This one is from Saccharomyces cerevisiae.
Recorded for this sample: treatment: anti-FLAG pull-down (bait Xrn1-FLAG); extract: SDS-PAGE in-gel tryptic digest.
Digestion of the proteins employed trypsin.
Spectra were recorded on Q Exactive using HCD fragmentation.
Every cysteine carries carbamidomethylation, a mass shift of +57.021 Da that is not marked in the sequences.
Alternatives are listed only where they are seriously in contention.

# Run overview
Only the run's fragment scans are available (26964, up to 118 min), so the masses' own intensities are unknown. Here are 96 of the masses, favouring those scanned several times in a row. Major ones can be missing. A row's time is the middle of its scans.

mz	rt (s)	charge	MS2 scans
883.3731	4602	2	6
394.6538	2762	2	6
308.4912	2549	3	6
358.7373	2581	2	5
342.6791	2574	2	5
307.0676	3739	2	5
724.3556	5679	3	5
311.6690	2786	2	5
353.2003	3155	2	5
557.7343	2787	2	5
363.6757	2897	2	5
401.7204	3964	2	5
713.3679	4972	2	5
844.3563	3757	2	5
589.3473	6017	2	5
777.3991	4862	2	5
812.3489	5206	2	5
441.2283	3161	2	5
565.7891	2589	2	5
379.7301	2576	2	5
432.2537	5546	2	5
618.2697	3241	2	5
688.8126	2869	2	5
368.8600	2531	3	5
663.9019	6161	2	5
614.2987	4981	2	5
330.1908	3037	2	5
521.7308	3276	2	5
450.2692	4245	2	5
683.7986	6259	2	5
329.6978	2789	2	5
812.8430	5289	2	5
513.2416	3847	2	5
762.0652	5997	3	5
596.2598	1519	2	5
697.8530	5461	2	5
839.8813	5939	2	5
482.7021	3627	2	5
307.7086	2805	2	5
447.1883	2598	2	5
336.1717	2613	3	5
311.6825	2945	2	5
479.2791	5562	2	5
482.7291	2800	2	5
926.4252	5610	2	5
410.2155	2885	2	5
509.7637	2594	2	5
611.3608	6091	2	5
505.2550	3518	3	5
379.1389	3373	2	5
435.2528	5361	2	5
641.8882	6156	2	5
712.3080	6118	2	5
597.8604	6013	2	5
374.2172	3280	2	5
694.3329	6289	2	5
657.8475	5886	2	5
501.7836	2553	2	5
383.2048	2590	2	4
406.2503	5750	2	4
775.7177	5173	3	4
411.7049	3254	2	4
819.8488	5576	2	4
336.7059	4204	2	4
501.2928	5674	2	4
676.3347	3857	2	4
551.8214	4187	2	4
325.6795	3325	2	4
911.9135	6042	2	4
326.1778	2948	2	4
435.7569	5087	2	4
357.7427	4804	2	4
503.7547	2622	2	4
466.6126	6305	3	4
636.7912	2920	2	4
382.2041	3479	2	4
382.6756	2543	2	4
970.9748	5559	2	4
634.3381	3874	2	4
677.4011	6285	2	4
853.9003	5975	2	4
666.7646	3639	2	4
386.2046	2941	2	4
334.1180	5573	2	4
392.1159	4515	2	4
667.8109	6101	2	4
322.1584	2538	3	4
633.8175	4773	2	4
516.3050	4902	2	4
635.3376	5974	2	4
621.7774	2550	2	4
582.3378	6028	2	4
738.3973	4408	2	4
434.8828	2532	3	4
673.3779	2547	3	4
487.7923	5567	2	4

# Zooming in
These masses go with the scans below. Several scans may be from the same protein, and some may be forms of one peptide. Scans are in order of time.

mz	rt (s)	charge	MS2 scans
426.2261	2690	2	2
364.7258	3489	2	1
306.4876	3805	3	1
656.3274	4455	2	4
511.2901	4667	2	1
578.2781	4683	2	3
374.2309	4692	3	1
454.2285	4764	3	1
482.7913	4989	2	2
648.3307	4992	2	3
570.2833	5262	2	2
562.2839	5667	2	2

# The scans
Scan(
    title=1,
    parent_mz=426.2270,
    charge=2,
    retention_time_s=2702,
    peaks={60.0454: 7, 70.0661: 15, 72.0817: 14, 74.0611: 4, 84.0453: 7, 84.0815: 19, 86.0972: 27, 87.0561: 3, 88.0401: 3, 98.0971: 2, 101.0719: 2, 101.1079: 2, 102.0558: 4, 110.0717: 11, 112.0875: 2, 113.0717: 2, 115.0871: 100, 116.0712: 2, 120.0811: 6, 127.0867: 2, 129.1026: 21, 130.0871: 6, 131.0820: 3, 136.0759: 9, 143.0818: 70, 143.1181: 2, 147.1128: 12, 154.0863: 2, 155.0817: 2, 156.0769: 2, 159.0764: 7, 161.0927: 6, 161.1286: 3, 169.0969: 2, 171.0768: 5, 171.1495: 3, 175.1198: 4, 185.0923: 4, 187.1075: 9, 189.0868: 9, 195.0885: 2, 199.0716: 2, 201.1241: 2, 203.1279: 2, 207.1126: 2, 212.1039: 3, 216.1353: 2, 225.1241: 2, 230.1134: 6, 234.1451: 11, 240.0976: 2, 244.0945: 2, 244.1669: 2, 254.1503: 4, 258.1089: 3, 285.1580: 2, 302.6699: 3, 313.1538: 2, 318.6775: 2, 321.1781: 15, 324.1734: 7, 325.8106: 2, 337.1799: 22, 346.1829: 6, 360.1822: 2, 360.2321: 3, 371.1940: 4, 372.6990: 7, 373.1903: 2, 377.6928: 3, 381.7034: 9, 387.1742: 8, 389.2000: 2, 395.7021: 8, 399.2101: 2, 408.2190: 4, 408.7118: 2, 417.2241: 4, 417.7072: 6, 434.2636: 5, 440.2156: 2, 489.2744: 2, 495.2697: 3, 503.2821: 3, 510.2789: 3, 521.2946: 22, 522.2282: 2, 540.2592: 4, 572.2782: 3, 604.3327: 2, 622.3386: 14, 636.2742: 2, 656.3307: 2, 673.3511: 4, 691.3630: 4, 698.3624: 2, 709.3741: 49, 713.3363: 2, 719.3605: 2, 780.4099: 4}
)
Peptide call: AASTSLSSK
Est. probability: 99%
Source protein: T-complex protein 1 subunit delta (CCT4, P39078)
Annotation: 115.0871 [a2] | 143.0818 [b2] | 709.3741 [y7] | 86.0972 [imm. L/I] | 521.2946 [y5] | 129.1026 [y1-H2O] | 84.0815 [imm. K-NH3] | 321.1781 [y3] | 622.3386 [y6] | 147.1128 [y1] | 234.1451 [y2] | 381.7034 [y8-H2O(2+)] | 189.0868 [internal-ST] | 60.0454 [imm. S] | 159.0764 [internal-AS] | 130.0871 [y1-NH3] | 346.1829 [y7-H2O(2+)] | 161.0927 [internal-ST-CO] | 230.1134 [b3] | 434.2636 [y4] | 171.0768 [internal-ST-H2O] | 417.2241 [p-H2O(2+)] | 780.4099 [y8] | 74.0611 [imm. T] | 691.3630 [y7-H2O] | 131.0820 [internal-AS-CO] | 212.1039 [b3-H2O] | 302.6699 [y6-H2O(2+)] | 503.2821 [y5-H2O] | 216.1353 [y2-H2O] | 101.1079 [imm. K] | 313.1538 [b4-H2O] | 604.3327 [y6-H2O] | 201.1241 [internal-SL]

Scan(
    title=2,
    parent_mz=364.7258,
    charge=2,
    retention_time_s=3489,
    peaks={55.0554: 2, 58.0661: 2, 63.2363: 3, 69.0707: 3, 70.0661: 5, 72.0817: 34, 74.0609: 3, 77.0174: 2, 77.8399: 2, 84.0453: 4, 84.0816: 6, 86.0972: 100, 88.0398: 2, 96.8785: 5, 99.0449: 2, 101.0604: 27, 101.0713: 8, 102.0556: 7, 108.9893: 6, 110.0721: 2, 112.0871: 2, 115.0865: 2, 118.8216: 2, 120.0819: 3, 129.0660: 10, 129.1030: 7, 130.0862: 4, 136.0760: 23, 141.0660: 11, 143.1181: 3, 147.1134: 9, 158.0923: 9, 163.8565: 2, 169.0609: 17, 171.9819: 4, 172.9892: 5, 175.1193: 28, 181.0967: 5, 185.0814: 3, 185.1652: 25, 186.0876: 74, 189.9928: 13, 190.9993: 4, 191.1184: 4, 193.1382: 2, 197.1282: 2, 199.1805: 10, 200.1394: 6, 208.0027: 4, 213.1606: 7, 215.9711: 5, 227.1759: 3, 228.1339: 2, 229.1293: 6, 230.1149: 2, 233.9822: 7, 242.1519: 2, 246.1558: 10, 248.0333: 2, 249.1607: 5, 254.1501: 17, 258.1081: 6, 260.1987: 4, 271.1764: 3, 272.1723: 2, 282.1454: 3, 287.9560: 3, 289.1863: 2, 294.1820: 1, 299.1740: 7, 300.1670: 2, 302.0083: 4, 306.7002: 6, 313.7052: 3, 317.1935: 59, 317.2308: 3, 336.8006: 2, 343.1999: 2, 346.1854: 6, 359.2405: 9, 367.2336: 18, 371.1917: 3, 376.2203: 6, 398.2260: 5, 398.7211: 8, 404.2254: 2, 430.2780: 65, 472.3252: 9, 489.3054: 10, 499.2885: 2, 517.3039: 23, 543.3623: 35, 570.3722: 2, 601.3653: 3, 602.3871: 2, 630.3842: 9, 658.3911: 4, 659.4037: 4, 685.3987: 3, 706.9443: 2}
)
Peptide call: ANIIAAR
Est. probability: 99%
Source protein: T-complex protein 1 subunit delta (CCT4, P39078)
Annotation: 86.0972 [imm. L/I] | 186.0876 [b2] | 430.2780 [y4] | 317.1935 [y3] | 543.3623 [y5] | 175.1193 [y1] | 169.0609 [b2-NH3] | 246.1558 [y2] | 199.1805 [internal-II-CO] | 158.0923 [a2] | 299.1740 [b3] | 200.1394 [internal-NI-CO] | 229.1293 [y2-NH3] | 282.1454 [b3-NH3] | 227.1759 [internal-II] | 271.1764 [a3] | 300.1670 [y3-NH3] | 228.1339 [internal-NI] | 112.0871 [imm. R-NH3]

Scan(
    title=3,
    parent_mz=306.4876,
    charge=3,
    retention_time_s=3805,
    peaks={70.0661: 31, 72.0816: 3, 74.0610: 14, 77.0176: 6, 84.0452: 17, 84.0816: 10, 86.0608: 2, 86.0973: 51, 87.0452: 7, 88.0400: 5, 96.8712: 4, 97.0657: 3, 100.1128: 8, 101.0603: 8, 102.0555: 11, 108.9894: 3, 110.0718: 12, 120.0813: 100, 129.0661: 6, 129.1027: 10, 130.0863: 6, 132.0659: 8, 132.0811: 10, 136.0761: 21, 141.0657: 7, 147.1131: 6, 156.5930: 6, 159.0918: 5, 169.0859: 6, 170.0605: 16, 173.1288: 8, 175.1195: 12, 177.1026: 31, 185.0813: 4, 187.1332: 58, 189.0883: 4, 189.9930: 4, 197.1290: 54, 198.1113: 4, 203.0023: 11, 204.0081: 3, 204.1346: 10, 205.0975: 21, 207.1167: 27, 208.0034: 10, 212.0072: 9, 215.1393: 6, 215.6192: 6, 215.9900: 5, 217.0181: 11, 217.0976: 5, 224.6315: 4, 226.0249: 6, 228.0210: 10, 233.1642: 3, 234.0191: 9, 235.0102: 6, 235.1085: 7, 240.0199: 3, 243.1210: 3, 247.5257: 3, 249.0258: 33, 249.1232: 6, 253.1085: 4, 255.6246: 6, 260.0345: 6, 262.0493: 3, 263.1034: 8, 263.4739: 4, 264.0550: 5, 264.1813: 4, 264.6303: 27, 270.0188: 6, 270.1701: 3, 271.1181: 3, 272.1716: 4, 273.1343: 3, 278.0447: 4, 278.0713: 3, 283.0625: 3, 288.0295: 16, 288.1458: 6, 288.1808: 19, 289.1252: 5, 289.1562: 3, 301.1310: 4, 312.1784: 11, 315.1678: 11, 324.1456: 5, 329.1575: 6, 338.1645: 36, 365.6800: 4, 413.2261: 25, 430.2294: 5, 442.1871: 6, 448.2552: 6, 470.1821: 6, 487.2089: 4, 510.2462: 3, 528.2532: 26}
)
Peptide call: ELFDTHR
Est. probability: 98%
Source protein: Putative proline--tRNA ligase YHR020W (YHR020W, P38708)
Annotation: 120.0813 [imm. F] | 86.0973 [imm. L/I] | 338.1645 [y5(2+)] | 207.1167 [y3(2+)] | 264.6303 [y4(2+)] | 528.2532 [y4] | 413.2261 [y3] | 84.0452 [imm. E-H2O] | 74.0610 [imm. T] | 110.0718 [imm. H] | 175.1195 [y1] | 312.1784 [y2] | 102.0555 [a1] | 329.1575 [y5-H2O(2+)] | 255.6246 [y4-H2O(2+)] | 156.5930 [y2(2+)] | 215.1393 [a2] | 88.0400 [imm. D] | 198.1113 [y3-H2O(2+)] | 263.4739 [y6(3+)] | 510.2462 [y4-H2O]

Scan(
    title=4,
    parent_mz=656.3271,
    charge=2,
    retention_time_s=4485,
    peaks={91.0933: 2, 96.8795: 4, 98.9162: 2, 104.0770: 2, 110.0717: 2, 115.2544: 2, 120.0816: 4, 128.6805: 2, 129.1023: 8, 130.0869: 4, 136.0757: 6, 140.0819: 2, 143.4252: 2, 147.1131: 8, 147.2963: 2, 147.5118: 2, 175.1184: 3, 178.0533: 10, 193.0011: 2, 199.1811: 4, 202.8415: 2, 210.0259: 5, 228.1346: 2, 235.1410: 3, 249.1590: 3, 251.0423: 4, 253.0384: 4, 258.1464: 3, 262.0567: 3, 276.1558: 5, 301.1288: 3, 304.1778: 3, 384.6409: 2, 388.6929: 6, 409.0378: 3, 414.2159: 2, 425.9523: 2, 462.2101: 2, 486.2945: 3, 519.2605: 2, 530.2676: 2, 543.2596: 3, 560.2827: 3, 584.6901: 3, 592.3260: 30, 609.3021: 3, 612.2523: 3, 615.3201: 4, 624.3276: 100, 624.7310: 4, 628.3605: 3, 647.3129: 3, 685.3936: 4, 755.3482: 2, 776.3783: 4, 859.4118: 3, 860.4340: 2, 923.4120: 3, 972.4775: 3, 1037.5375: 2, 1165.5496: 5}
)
Peptide call: RFPEVM(ox)M(ox)LEK
Est. probability: 99%
Source protein: Low-affinity Fe(2+) transport protein (FET4, P40988)
Annotation: 624.3276 [p-CH4SO(2+)] | 147.1131 [y1] | 129.1023 [y1-H2O] | 388.6929 [b6(2+)] | 276.1558 [y2] | 1165.5496 [b9] | 776.3783 [b6] | 130.0869 [y1-NH3] | 120.0816 [imm. F] | 859.4118 [b7-CH4SO] | 923.4120 [b7] | 304.1778 [b2] | 258.1464 [y2-H2O] | 462.2101 [b7(2+)]

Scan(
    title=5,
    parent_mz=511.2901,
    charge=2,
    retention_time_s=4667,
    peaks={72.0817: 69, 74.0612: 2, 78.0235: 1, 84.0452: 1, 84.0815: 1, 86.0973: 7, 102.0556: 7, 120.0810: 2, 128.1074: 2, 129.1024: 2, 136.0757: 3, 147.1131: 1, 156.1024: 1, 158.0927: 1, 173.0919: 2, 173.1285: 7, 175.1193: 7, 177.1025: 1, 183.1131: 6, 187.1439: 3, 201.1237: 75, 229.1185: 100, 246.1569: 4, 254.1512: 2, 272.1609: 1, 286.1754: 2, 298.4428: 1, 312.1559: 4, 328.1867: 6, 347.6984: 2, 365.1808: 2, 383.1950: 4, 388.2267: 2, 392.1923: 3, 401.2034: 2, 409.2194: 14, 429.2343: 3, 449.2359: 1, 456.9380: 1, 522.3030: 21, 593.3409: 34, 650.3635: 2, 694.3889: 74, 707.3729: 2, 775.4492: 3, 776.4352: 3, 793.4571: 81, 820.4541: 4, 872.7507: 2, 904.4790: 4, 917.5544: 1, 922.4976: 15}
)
Peptide call: VEVTALYAR
Est. probability: 99%
Source protein: Low-affinity Fe(2+) transport protein (FET4, P40988)
Annotation: 229.1185 [b2] | 793.4571 [y7] | 201.1237 [a2] | 694.3889 [y6] | 72.0817 [imm. V] | 593.3409 [y5] | 522.3030 [y4] | 922.4976 [y8] | 409.2194 [y3] | 175.1193 [y1] | 102.0556 [imm. E] | 86.0973 [imm. L/I] | 328.1867 [b3] | 246.1569 [y2] | 392.1923 [y3-NH3] | 429.2343 [b4] | 775.4492 [y7-H2O] | 136.0757 [imm. Y] | 776.4352 [y7-NH3] | 173.0919 [internal-TA] | 254.1512 [internal-VTA-H2O] | 347.6984 [y6(2+)] | 401.2034 [internal-EVTA] | 74.0612 [imm. T] | 388.2267 [y7-H2O(2+)] | 286.1754 [internal-TAL] | 272.1609 [internal-VTA] | 158.0927 [y1-NH3] | 84.0452 [imm. E-H2O]

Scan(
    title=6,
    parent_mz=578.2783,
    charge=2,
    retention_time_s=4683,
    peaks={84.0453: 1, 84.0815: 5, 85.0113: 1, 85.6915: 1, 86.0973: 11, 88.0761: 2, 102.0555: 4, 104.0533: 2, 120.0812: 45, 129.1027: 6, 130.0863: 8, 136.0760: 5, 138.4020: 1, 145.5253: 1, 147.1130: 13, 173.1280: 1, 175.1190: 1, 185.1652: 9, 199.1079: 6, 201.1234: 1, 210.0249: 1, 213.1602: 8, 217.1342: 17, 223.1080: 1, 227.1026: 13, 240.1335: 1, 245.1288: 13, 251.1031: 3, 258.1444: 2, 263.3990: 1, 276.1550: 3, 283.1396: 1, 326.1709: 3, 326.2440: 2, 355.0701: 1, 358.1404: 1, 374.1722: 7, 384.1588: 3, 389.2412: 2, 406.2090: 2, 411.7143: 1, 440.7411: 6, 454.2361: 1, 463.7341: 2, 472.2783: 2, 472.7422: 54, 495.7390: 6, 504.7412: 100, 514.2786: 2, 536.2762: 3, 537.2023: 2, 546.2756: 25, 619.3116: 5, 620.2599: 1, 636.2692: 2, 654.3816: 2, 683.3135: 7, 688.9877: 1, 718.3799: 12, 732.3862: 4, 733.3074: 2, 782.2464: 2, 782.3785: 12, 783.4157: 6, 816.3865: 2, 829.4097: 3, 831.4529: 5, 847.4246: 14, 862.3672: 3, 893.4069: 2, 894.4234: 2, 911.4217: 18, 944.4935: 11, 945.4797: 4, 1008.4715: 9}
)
Peptide call: FPEVM(ox)M(ox)LEK
Est. probability: 99%
Source protein: Low-affinity Fe(2+) transport protein (FET4, P40988)
Annotation: 504.7412 [y8(2+)] | 472.7422 [y8-CH4SO(2+)] | 120.0812 [imm. F] | 546.2756 [p-CH4SO(2+)] | 911.4217 [y7] | 217.1342 [a2] | 847.4246 [y7-CH4SO] | 245.1288 [b2] | 147.1130 [y1] | 227.1026 [internal-PE] | 782.3785 [y6] | 718.3799 [y6-CH4SO] | 86.0973 [imm. L/I] | 1008.4715 [y8] | 130.0863 [y1-NH3] | 683.3135 [y5] | 374.1722 [b3] | 199.1079 [internal-PE-CO] | 129.1027 [y1-H2O] | 495.7390 [y8-H2O(2+)] | 84.0815 [imm. K-NH3] | 619.3116 [y5-CH4SO] | 102.0555 [imm. E] | 276.1550 [y2] | 326.1709 [internal-PEV] | 536.2762 [y4] | 258.1444 [y2-H2O] | 893.4069 [y7-H2O] | 389.2412 [y3] | 537.2023 [internal-M(ox)M(ox)LE] | 472.2783 [y4-CH4SO] | 104.0533 [imm. M] | 84.0453 [imm. E-H2O]

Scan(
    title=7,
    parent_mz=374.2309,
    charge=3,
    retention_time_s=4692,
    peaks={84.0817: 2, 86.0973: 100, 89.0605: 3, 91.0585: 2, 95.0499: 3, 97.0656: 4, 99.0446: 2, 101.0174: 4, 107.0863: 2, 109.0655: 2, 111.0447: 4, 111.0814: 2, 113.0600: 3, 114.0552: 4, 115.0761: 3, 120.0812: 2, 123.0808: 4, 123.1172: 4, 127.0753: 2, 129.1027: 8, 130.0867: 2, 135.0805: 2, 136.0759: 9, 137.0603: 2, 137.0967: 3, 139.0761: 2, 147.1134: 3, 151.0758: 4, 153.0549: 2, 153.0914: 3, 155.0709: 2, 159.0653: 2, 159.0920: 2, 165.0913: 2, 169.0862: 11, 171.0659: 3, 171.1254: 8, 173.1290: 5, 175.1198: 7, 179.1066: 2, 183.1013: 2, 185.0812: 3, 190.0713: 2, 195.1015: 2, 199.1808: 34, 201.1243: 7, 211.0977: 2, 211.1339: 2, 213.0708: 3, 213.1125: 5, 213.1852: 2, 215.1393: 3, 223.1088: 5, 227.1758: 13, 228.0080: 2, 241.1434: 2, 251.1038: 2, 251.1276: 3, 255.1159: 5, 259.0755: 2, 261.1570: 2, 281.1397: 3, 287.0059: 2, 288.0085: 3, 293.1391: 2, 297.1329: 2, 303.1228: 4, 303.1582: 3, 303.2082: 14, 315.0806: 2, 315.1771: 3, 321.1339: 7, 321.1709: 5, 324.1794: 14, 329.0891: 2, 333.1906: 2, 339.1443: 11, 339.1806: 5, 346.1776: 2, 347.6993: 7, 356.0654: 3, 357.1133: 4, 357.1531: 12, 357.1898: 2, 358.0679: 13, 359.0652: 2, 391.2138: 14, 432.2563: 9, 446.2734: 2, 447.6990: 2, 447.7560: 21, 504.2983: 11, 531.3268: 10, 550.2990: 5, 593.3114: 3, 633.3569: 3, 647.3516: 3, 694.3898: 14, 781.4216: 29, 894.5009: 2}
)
Peptide call: ILLSYVEKR
Est. probability: 99%
Source protein: Low-affinity Fe(2+) transport protein (FET4, P40988)
Annotation: 86.0973 [imm. L/I] | 199.1808 [a2] | 781.4216 [y6] | 447.7560 [y7(2+)] | 391.2138 [y6(2+)] | 694.3898 [y5] | 227.1758 [b2] | 504.2983 [y8(2+)] | 531.3268 [y4] | 432.2563 [y3] | 136.0759 [imm. Y] | 201.1243 [internal-LS] | 347.6993 [y5(2+)] | 175.1198 [y1] | 173.1290 [internal-LS-CO] | 223.1088 [internal-SY-CO] | 339.1806 [y5-NH3(2+)] | 251.1038 [internal-SY] | 84.0817 [imm. K-NH3] | 894.5009 [y7]

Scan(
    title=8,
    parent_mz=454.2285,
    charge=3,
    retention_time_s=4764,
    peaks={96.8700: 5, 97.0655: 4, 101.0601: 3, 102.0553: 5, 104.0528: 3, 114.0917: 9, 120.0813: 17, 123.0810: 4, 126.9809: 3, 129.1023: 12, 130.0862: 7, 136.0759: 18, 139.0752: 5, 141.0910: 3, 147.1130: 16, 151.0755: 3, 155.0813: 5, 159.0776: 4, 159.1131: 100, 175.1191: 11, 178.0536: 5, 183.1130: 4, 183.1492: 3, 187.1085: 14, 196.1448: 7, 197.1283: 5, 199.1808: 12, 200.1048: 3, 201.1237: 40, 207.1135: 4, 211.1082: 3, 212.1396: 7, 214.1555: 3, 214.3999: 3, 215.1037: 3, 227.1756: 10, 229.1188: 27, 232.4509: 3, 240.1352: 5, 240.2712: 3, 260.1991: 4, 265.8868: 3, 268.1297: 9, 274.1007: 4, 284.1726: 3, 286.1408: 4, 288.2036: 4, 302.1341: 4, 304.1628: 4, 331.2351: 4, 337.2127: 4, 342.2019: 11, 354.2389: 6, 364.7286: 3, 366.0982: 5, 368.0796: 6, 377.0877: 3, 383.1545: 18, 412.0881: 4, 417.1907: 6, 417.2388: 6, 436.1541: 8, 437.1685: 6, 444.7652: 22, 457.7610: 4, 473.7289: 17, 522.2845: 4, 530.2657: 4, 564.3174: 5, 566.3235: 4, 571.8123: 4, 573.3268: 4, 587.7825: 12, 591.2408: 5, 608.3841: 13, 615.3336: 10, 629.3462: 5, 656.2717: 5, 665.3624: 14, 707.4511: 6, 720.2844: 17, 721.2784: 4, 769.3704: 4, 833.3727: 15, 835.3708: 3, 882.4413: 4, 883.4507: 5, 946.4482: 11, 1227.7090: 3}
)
Peptide call: SVDILLEM(ox)CHK
Est. probability: 99%
Source protein: T-complex protein 1 subunit delta (CCT4, P39078)
Annotation: 159.1131 [a2] | 473.7289 [y7(2+)] | 720.2844 [y5] | 147.1130 [y1] | 833.3727 [y6] | 187.1085 [b2] | 129.1023 [y1-H2O] | 587.7825 [y9(2+)] | 342.2019 [internal-DIL] | 946.4482 [y7] | 130.0862 [y1-NH3] | 417.1907 [y6(2+)] | 102.0553 [imm. E] | 591.2408 [y4] | 302.1341 [b3] | 769.3704 [y6-CH4SO] | 530.2657 [y8(2+)] | 284.1726 [y2] | 104.0528 [imm. M]

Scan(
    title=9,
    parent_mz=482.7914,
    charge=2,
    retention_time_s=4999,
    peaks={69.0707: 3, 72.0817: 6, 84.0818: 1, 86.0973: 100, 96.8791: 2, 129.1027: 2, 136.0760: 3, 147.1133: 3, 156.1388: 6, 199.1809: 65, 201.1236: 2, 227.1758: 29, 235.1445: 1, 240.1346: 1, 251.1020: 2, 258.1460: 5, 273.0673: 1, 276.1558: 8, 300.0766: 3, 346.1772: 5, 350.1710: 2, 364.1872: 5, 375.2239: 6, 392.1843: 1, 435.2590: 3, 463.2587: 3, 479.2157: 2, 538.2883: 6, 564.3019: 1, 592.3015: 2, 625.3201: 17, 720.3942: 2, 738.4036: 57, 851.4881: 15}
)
Relative to scan 7, the neutral mass is about 156.10 Da lighter. The peaks in common include that scan's b2. Shifted by that mass: scan 7's y3 to 276.1558 (y2 here), y4 to 375.2239 (y3 here), y5 to 538.2883 (y4 here), y6 to 625.3201 (y5 here), y7 to 738.4036 (y6 here).
Peptide call: ILLSYVEK
Est. probability: 99%
Source protein: Low-affinity Fe(2+) transport protein (FET4, P40988)
Annotation: 86.0973 [imm. L/I] | 199.1809 [a2] | 738.4036 [y6] | 227.1758 [b2] | 625.3201 [y5] | 851.4881 [y7] | 276.1558 [y2] | 375.2239 [y3] | 72.0817 [imm. V] | 538.2883 [y4] | 346.1772 [internal-LSY-H2O] | 364.1872 [internal-LSY] | 258.1460 [y2-H2O] | 147.1133 [y1] | 136.0760 [imm. Y] | 463.2587 [internal-LSYV] | 350.1710 [internal-SYV] | 251.1020 [internal-SY] | 129.1027 [y1-H2O] | 479.2157 [internal-SYVE] | 720.3942 [y6-H2O] | 201.1236 [internal-LS] | 84.0818 [imm. K-NH3] | 392.1843 [internal-YVE]

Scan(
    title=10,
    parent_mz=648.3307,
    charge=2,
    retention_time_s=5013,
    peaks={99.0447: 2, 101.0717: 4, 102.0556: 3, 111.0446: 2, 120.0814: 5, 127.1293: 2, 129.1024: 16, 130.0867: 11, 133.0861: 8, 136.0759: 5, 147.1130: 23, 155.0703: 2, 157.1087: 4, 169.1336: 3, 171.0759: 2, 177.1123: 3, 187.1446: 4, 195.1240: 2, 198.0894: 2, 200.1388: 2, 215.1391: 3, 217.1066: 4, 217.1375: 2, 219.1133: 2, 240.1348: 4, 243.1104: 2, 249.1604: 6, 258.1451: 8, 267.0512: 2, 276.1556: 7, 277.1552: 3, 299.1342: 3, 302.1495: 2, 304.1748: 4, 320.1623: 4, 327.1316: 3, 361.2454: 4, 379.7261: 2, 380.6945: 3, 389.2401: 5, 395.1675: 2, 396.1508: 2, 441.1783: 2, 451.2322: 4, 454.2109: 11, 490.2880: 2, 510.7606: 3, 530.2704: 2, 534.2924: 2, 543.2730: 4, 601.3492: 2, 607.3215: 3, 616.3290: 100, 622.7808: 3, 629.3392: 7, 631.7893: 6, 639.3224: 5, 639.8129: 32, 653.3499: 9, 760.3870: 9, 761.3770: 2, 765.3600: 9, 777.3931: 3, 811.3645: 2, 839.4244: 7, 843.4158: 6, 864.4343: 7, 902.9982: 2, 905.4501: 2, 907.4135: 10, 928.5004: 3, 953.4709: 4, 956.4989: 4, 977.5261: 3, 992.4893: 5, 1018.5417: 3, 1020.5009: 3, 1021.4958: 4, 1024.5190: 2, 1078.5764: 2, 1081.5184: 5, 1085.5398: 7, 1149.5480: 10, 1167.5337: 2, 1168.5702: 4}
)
Compared with scan 4, this peptide measures about 15.99 Da lighter. Recurring here: scan 4's b2, y1 and y2. Shifted by that mass, divided by the ion's charge: scan 4's b6 to 760.3870, b6(2+) to 380.6945, b7 to 907.4135, b7(2+) to 454.2109, b9 to 1149.5480.
Peptide call: RFPEVMM(ox)LEK
Est. probability: 98%
Source protein: Low-affinity Fe(2+) transport protein (FET4, P40988)
Annotation: 616.3290 [p-CH4SO(2+)] | 639.8129 [p-NH3(2+)] | 147.1130 [y1] | 129.1024 [y1-H2O] | 130.0867 [y1-NH3] | 454.2109 [b7(2+)] | 907.4135 [b7] | 1149.5480 [b9] | 760.3870 [b6] | 258.1451 [y2-H2O] | 1085.5398 [b9-CH4SO] | 276.1556 [y2] | 629.3392 [b5] | 843.4158 [b7-CH4SO] | 992.4893 [y8] | 120.0814 [imm. F] | 639.3224 [p-H2O(2+)] | 389.2401 [y3] | 956.4989 [b8-CH4SO] | 304.1748 [b2] | 1021.4958 [b8 13C] | 102.0556 [imm. E] | 1020.5009 [b8] | 380.6945 [b6(2+)] | 510.7606 [b8(2+)] | 530.2704 [b4] | 601.3492 [a5]

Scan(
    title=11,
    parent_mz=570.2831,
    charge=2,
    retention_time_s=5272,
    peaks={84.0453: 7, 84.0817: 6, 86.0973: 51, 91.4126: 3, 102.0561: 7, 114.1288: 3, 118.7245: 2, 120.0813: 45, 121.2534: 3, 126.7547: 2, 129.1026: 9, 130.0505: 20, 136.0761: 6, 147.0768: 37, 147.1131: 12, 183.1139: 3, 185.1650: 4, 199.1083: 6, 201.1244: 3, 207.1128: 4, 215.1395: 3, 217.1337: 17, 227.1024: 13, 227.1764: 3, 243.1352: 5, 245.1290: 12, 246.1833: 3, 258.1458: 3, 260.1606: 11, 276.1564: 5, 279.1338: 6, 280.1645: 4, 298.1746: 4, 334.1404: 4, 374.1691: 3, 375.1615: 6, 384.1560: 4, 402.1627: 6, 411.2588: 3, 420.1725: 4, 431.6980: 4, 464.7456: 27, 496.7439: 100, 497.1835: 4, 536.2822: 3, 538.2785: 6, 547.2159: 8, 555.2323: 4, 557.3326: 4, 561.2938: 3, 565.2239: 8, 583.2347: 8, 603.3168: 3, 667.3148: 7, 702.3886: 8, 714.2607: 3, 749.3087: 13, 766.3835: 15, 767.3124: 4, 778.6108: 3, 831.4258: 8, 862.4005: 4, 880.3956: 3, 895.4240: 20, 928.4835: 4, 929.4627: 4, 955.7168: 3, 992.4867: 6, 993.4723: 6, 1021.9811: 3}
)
Relative to scan 6, the neutral mass is about 15.99 Da lighter. The peaks in common include that scan's b2, b3, y1, y2 and y4. Moved by the same mass, divided by the ion's charge: scan 6's y5 to 667.3148, y6 to 766.3835, y7 to 895.4240, y8 to 992.4867, y8(2+) to 496.7439.
Peptide call: FPEVMM(ox)LEK
Est. probability: 75%
Next best: FPEVM(ox)MLEK (prob. 15%)
Source protein: Low-affinity Fe(2+) transport protein (FET4, P40988)
Annotation (best match): 496.7439 [y8(2+)] | 86.0973 [imm. L/I] | 120.0813 [imm. F] | 464.7456 [y8-CH4SO(2+)] | 895.4240 [y7] | 217.1337 [a2] | 766.3835 [y6] | 227.1024 [internal-PE] | 147.1131 [y1] | 245.1290 [b2] | 129.1026 [y1-H2O] | 702.3886 [y6-CH4SO] | 831.4258 [y7-CH4SO] | 667.3148 [y5] | 84.0453 [imm. E-H2O] | 102.0561 [imm. E] | 538.2785 [p-CH4SO(2+)] | 84.0817 [imm. K-NH3] | 992.4867 [y8] | 199.1083 [internal-PE-CO] | 276.1564 [y2] | 243.1352 [internal-LE] | 928.4835 [y8-CH4SO] | 603.3168 [y5-CH4SO] | 258.1458 [y2-H2O] | 215.1395 [internal-LE-CO] | 374.1691 [b3] | 536.2822 [y4]

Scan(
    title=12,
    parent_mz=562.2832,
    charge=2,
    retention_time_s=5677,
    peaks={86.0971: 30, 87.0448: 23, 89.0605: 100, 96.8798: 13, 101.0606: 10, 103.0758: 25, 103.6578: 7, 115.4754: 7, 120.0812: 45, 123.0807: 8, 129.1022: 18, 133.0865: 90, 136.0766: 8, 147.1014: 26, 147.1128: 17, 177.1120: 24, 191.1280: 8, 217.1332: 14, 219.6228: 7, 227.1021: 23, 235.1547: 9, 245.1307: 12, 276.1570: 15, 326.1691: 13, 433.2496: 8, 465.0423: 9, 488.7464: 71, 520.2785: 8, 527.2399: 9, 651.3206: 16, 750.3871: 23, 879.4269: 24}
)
Compared with scan 6, this peptide measures about 31.99 Da lighter. Recurring here: scan 6's b2, y1 and y2. Shifted by that mass, divided by the ion's charge: scan 6's y5 to 651.3206, y6 to 750.3871, y7 to 879.4269, y8(2+) to 488.7464.
Peptide call: FPEVMMLEK
Est. probability: 99%
Source protein: Low-affinity Fe(2+) transport protein (FET4, P40988)
Annotation: 488.7464 [y8(2+)] | 120.0812 [imm. F] | 86.0971 [imm. L/I] | 879.4269 [y7] | 227.1021 [internal-PE] | 750.3871 [y6] | 129.1022 [y1-H2O] | 147.1128 [y1] | 651.3206 [y5] | 276.1570 [y2] | 217.1332 [a2] | 326.1691 [y5(2+)] | 245.1307 [b2] | 520.2785 [y4]

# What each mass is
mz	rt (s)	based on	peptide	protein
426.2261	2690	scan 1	AASTSLSSK	CCT4
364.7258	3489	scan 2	ANIIAAR	CCT4
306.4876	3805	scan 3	ELFDTHR	YHR020W
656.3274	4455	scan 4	RFPEVM(ox)M(ox)LEK	FET4
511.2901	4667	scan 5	VEVTALYAR	FET4
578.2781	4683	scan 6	FPEVM(ox)M(ox)LEK	FET4
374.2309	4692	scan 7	ILLSYVEKR	FET4
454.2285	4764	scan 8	SVDILLEM(ox)CHK	CCT4
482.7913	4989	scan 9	ILLSYVEK	FET4
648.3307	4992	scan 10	RFPEVMM(ox)LEK	FET4
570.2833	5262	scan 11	FPEVMM(ox)LEK (site uncertain)	FET4
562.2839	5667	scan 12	FPEVMMLEK	FET4

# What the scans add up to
- Scans 1, 2 and 8: 3 peptides of T-complex protein 1 subunit delta (CCT4, P39078). These scans cover residues 23-29, 131-141 and 153-161 of its 528 residues.
- Scans 4, 5, 6, 7, 9, 10, 11 and 12: 5 peptides of Low-affinity Fe(2+) transport protein (FET4, P40988). These scans cover residues 524-532 and 535-552 of its 552 residues.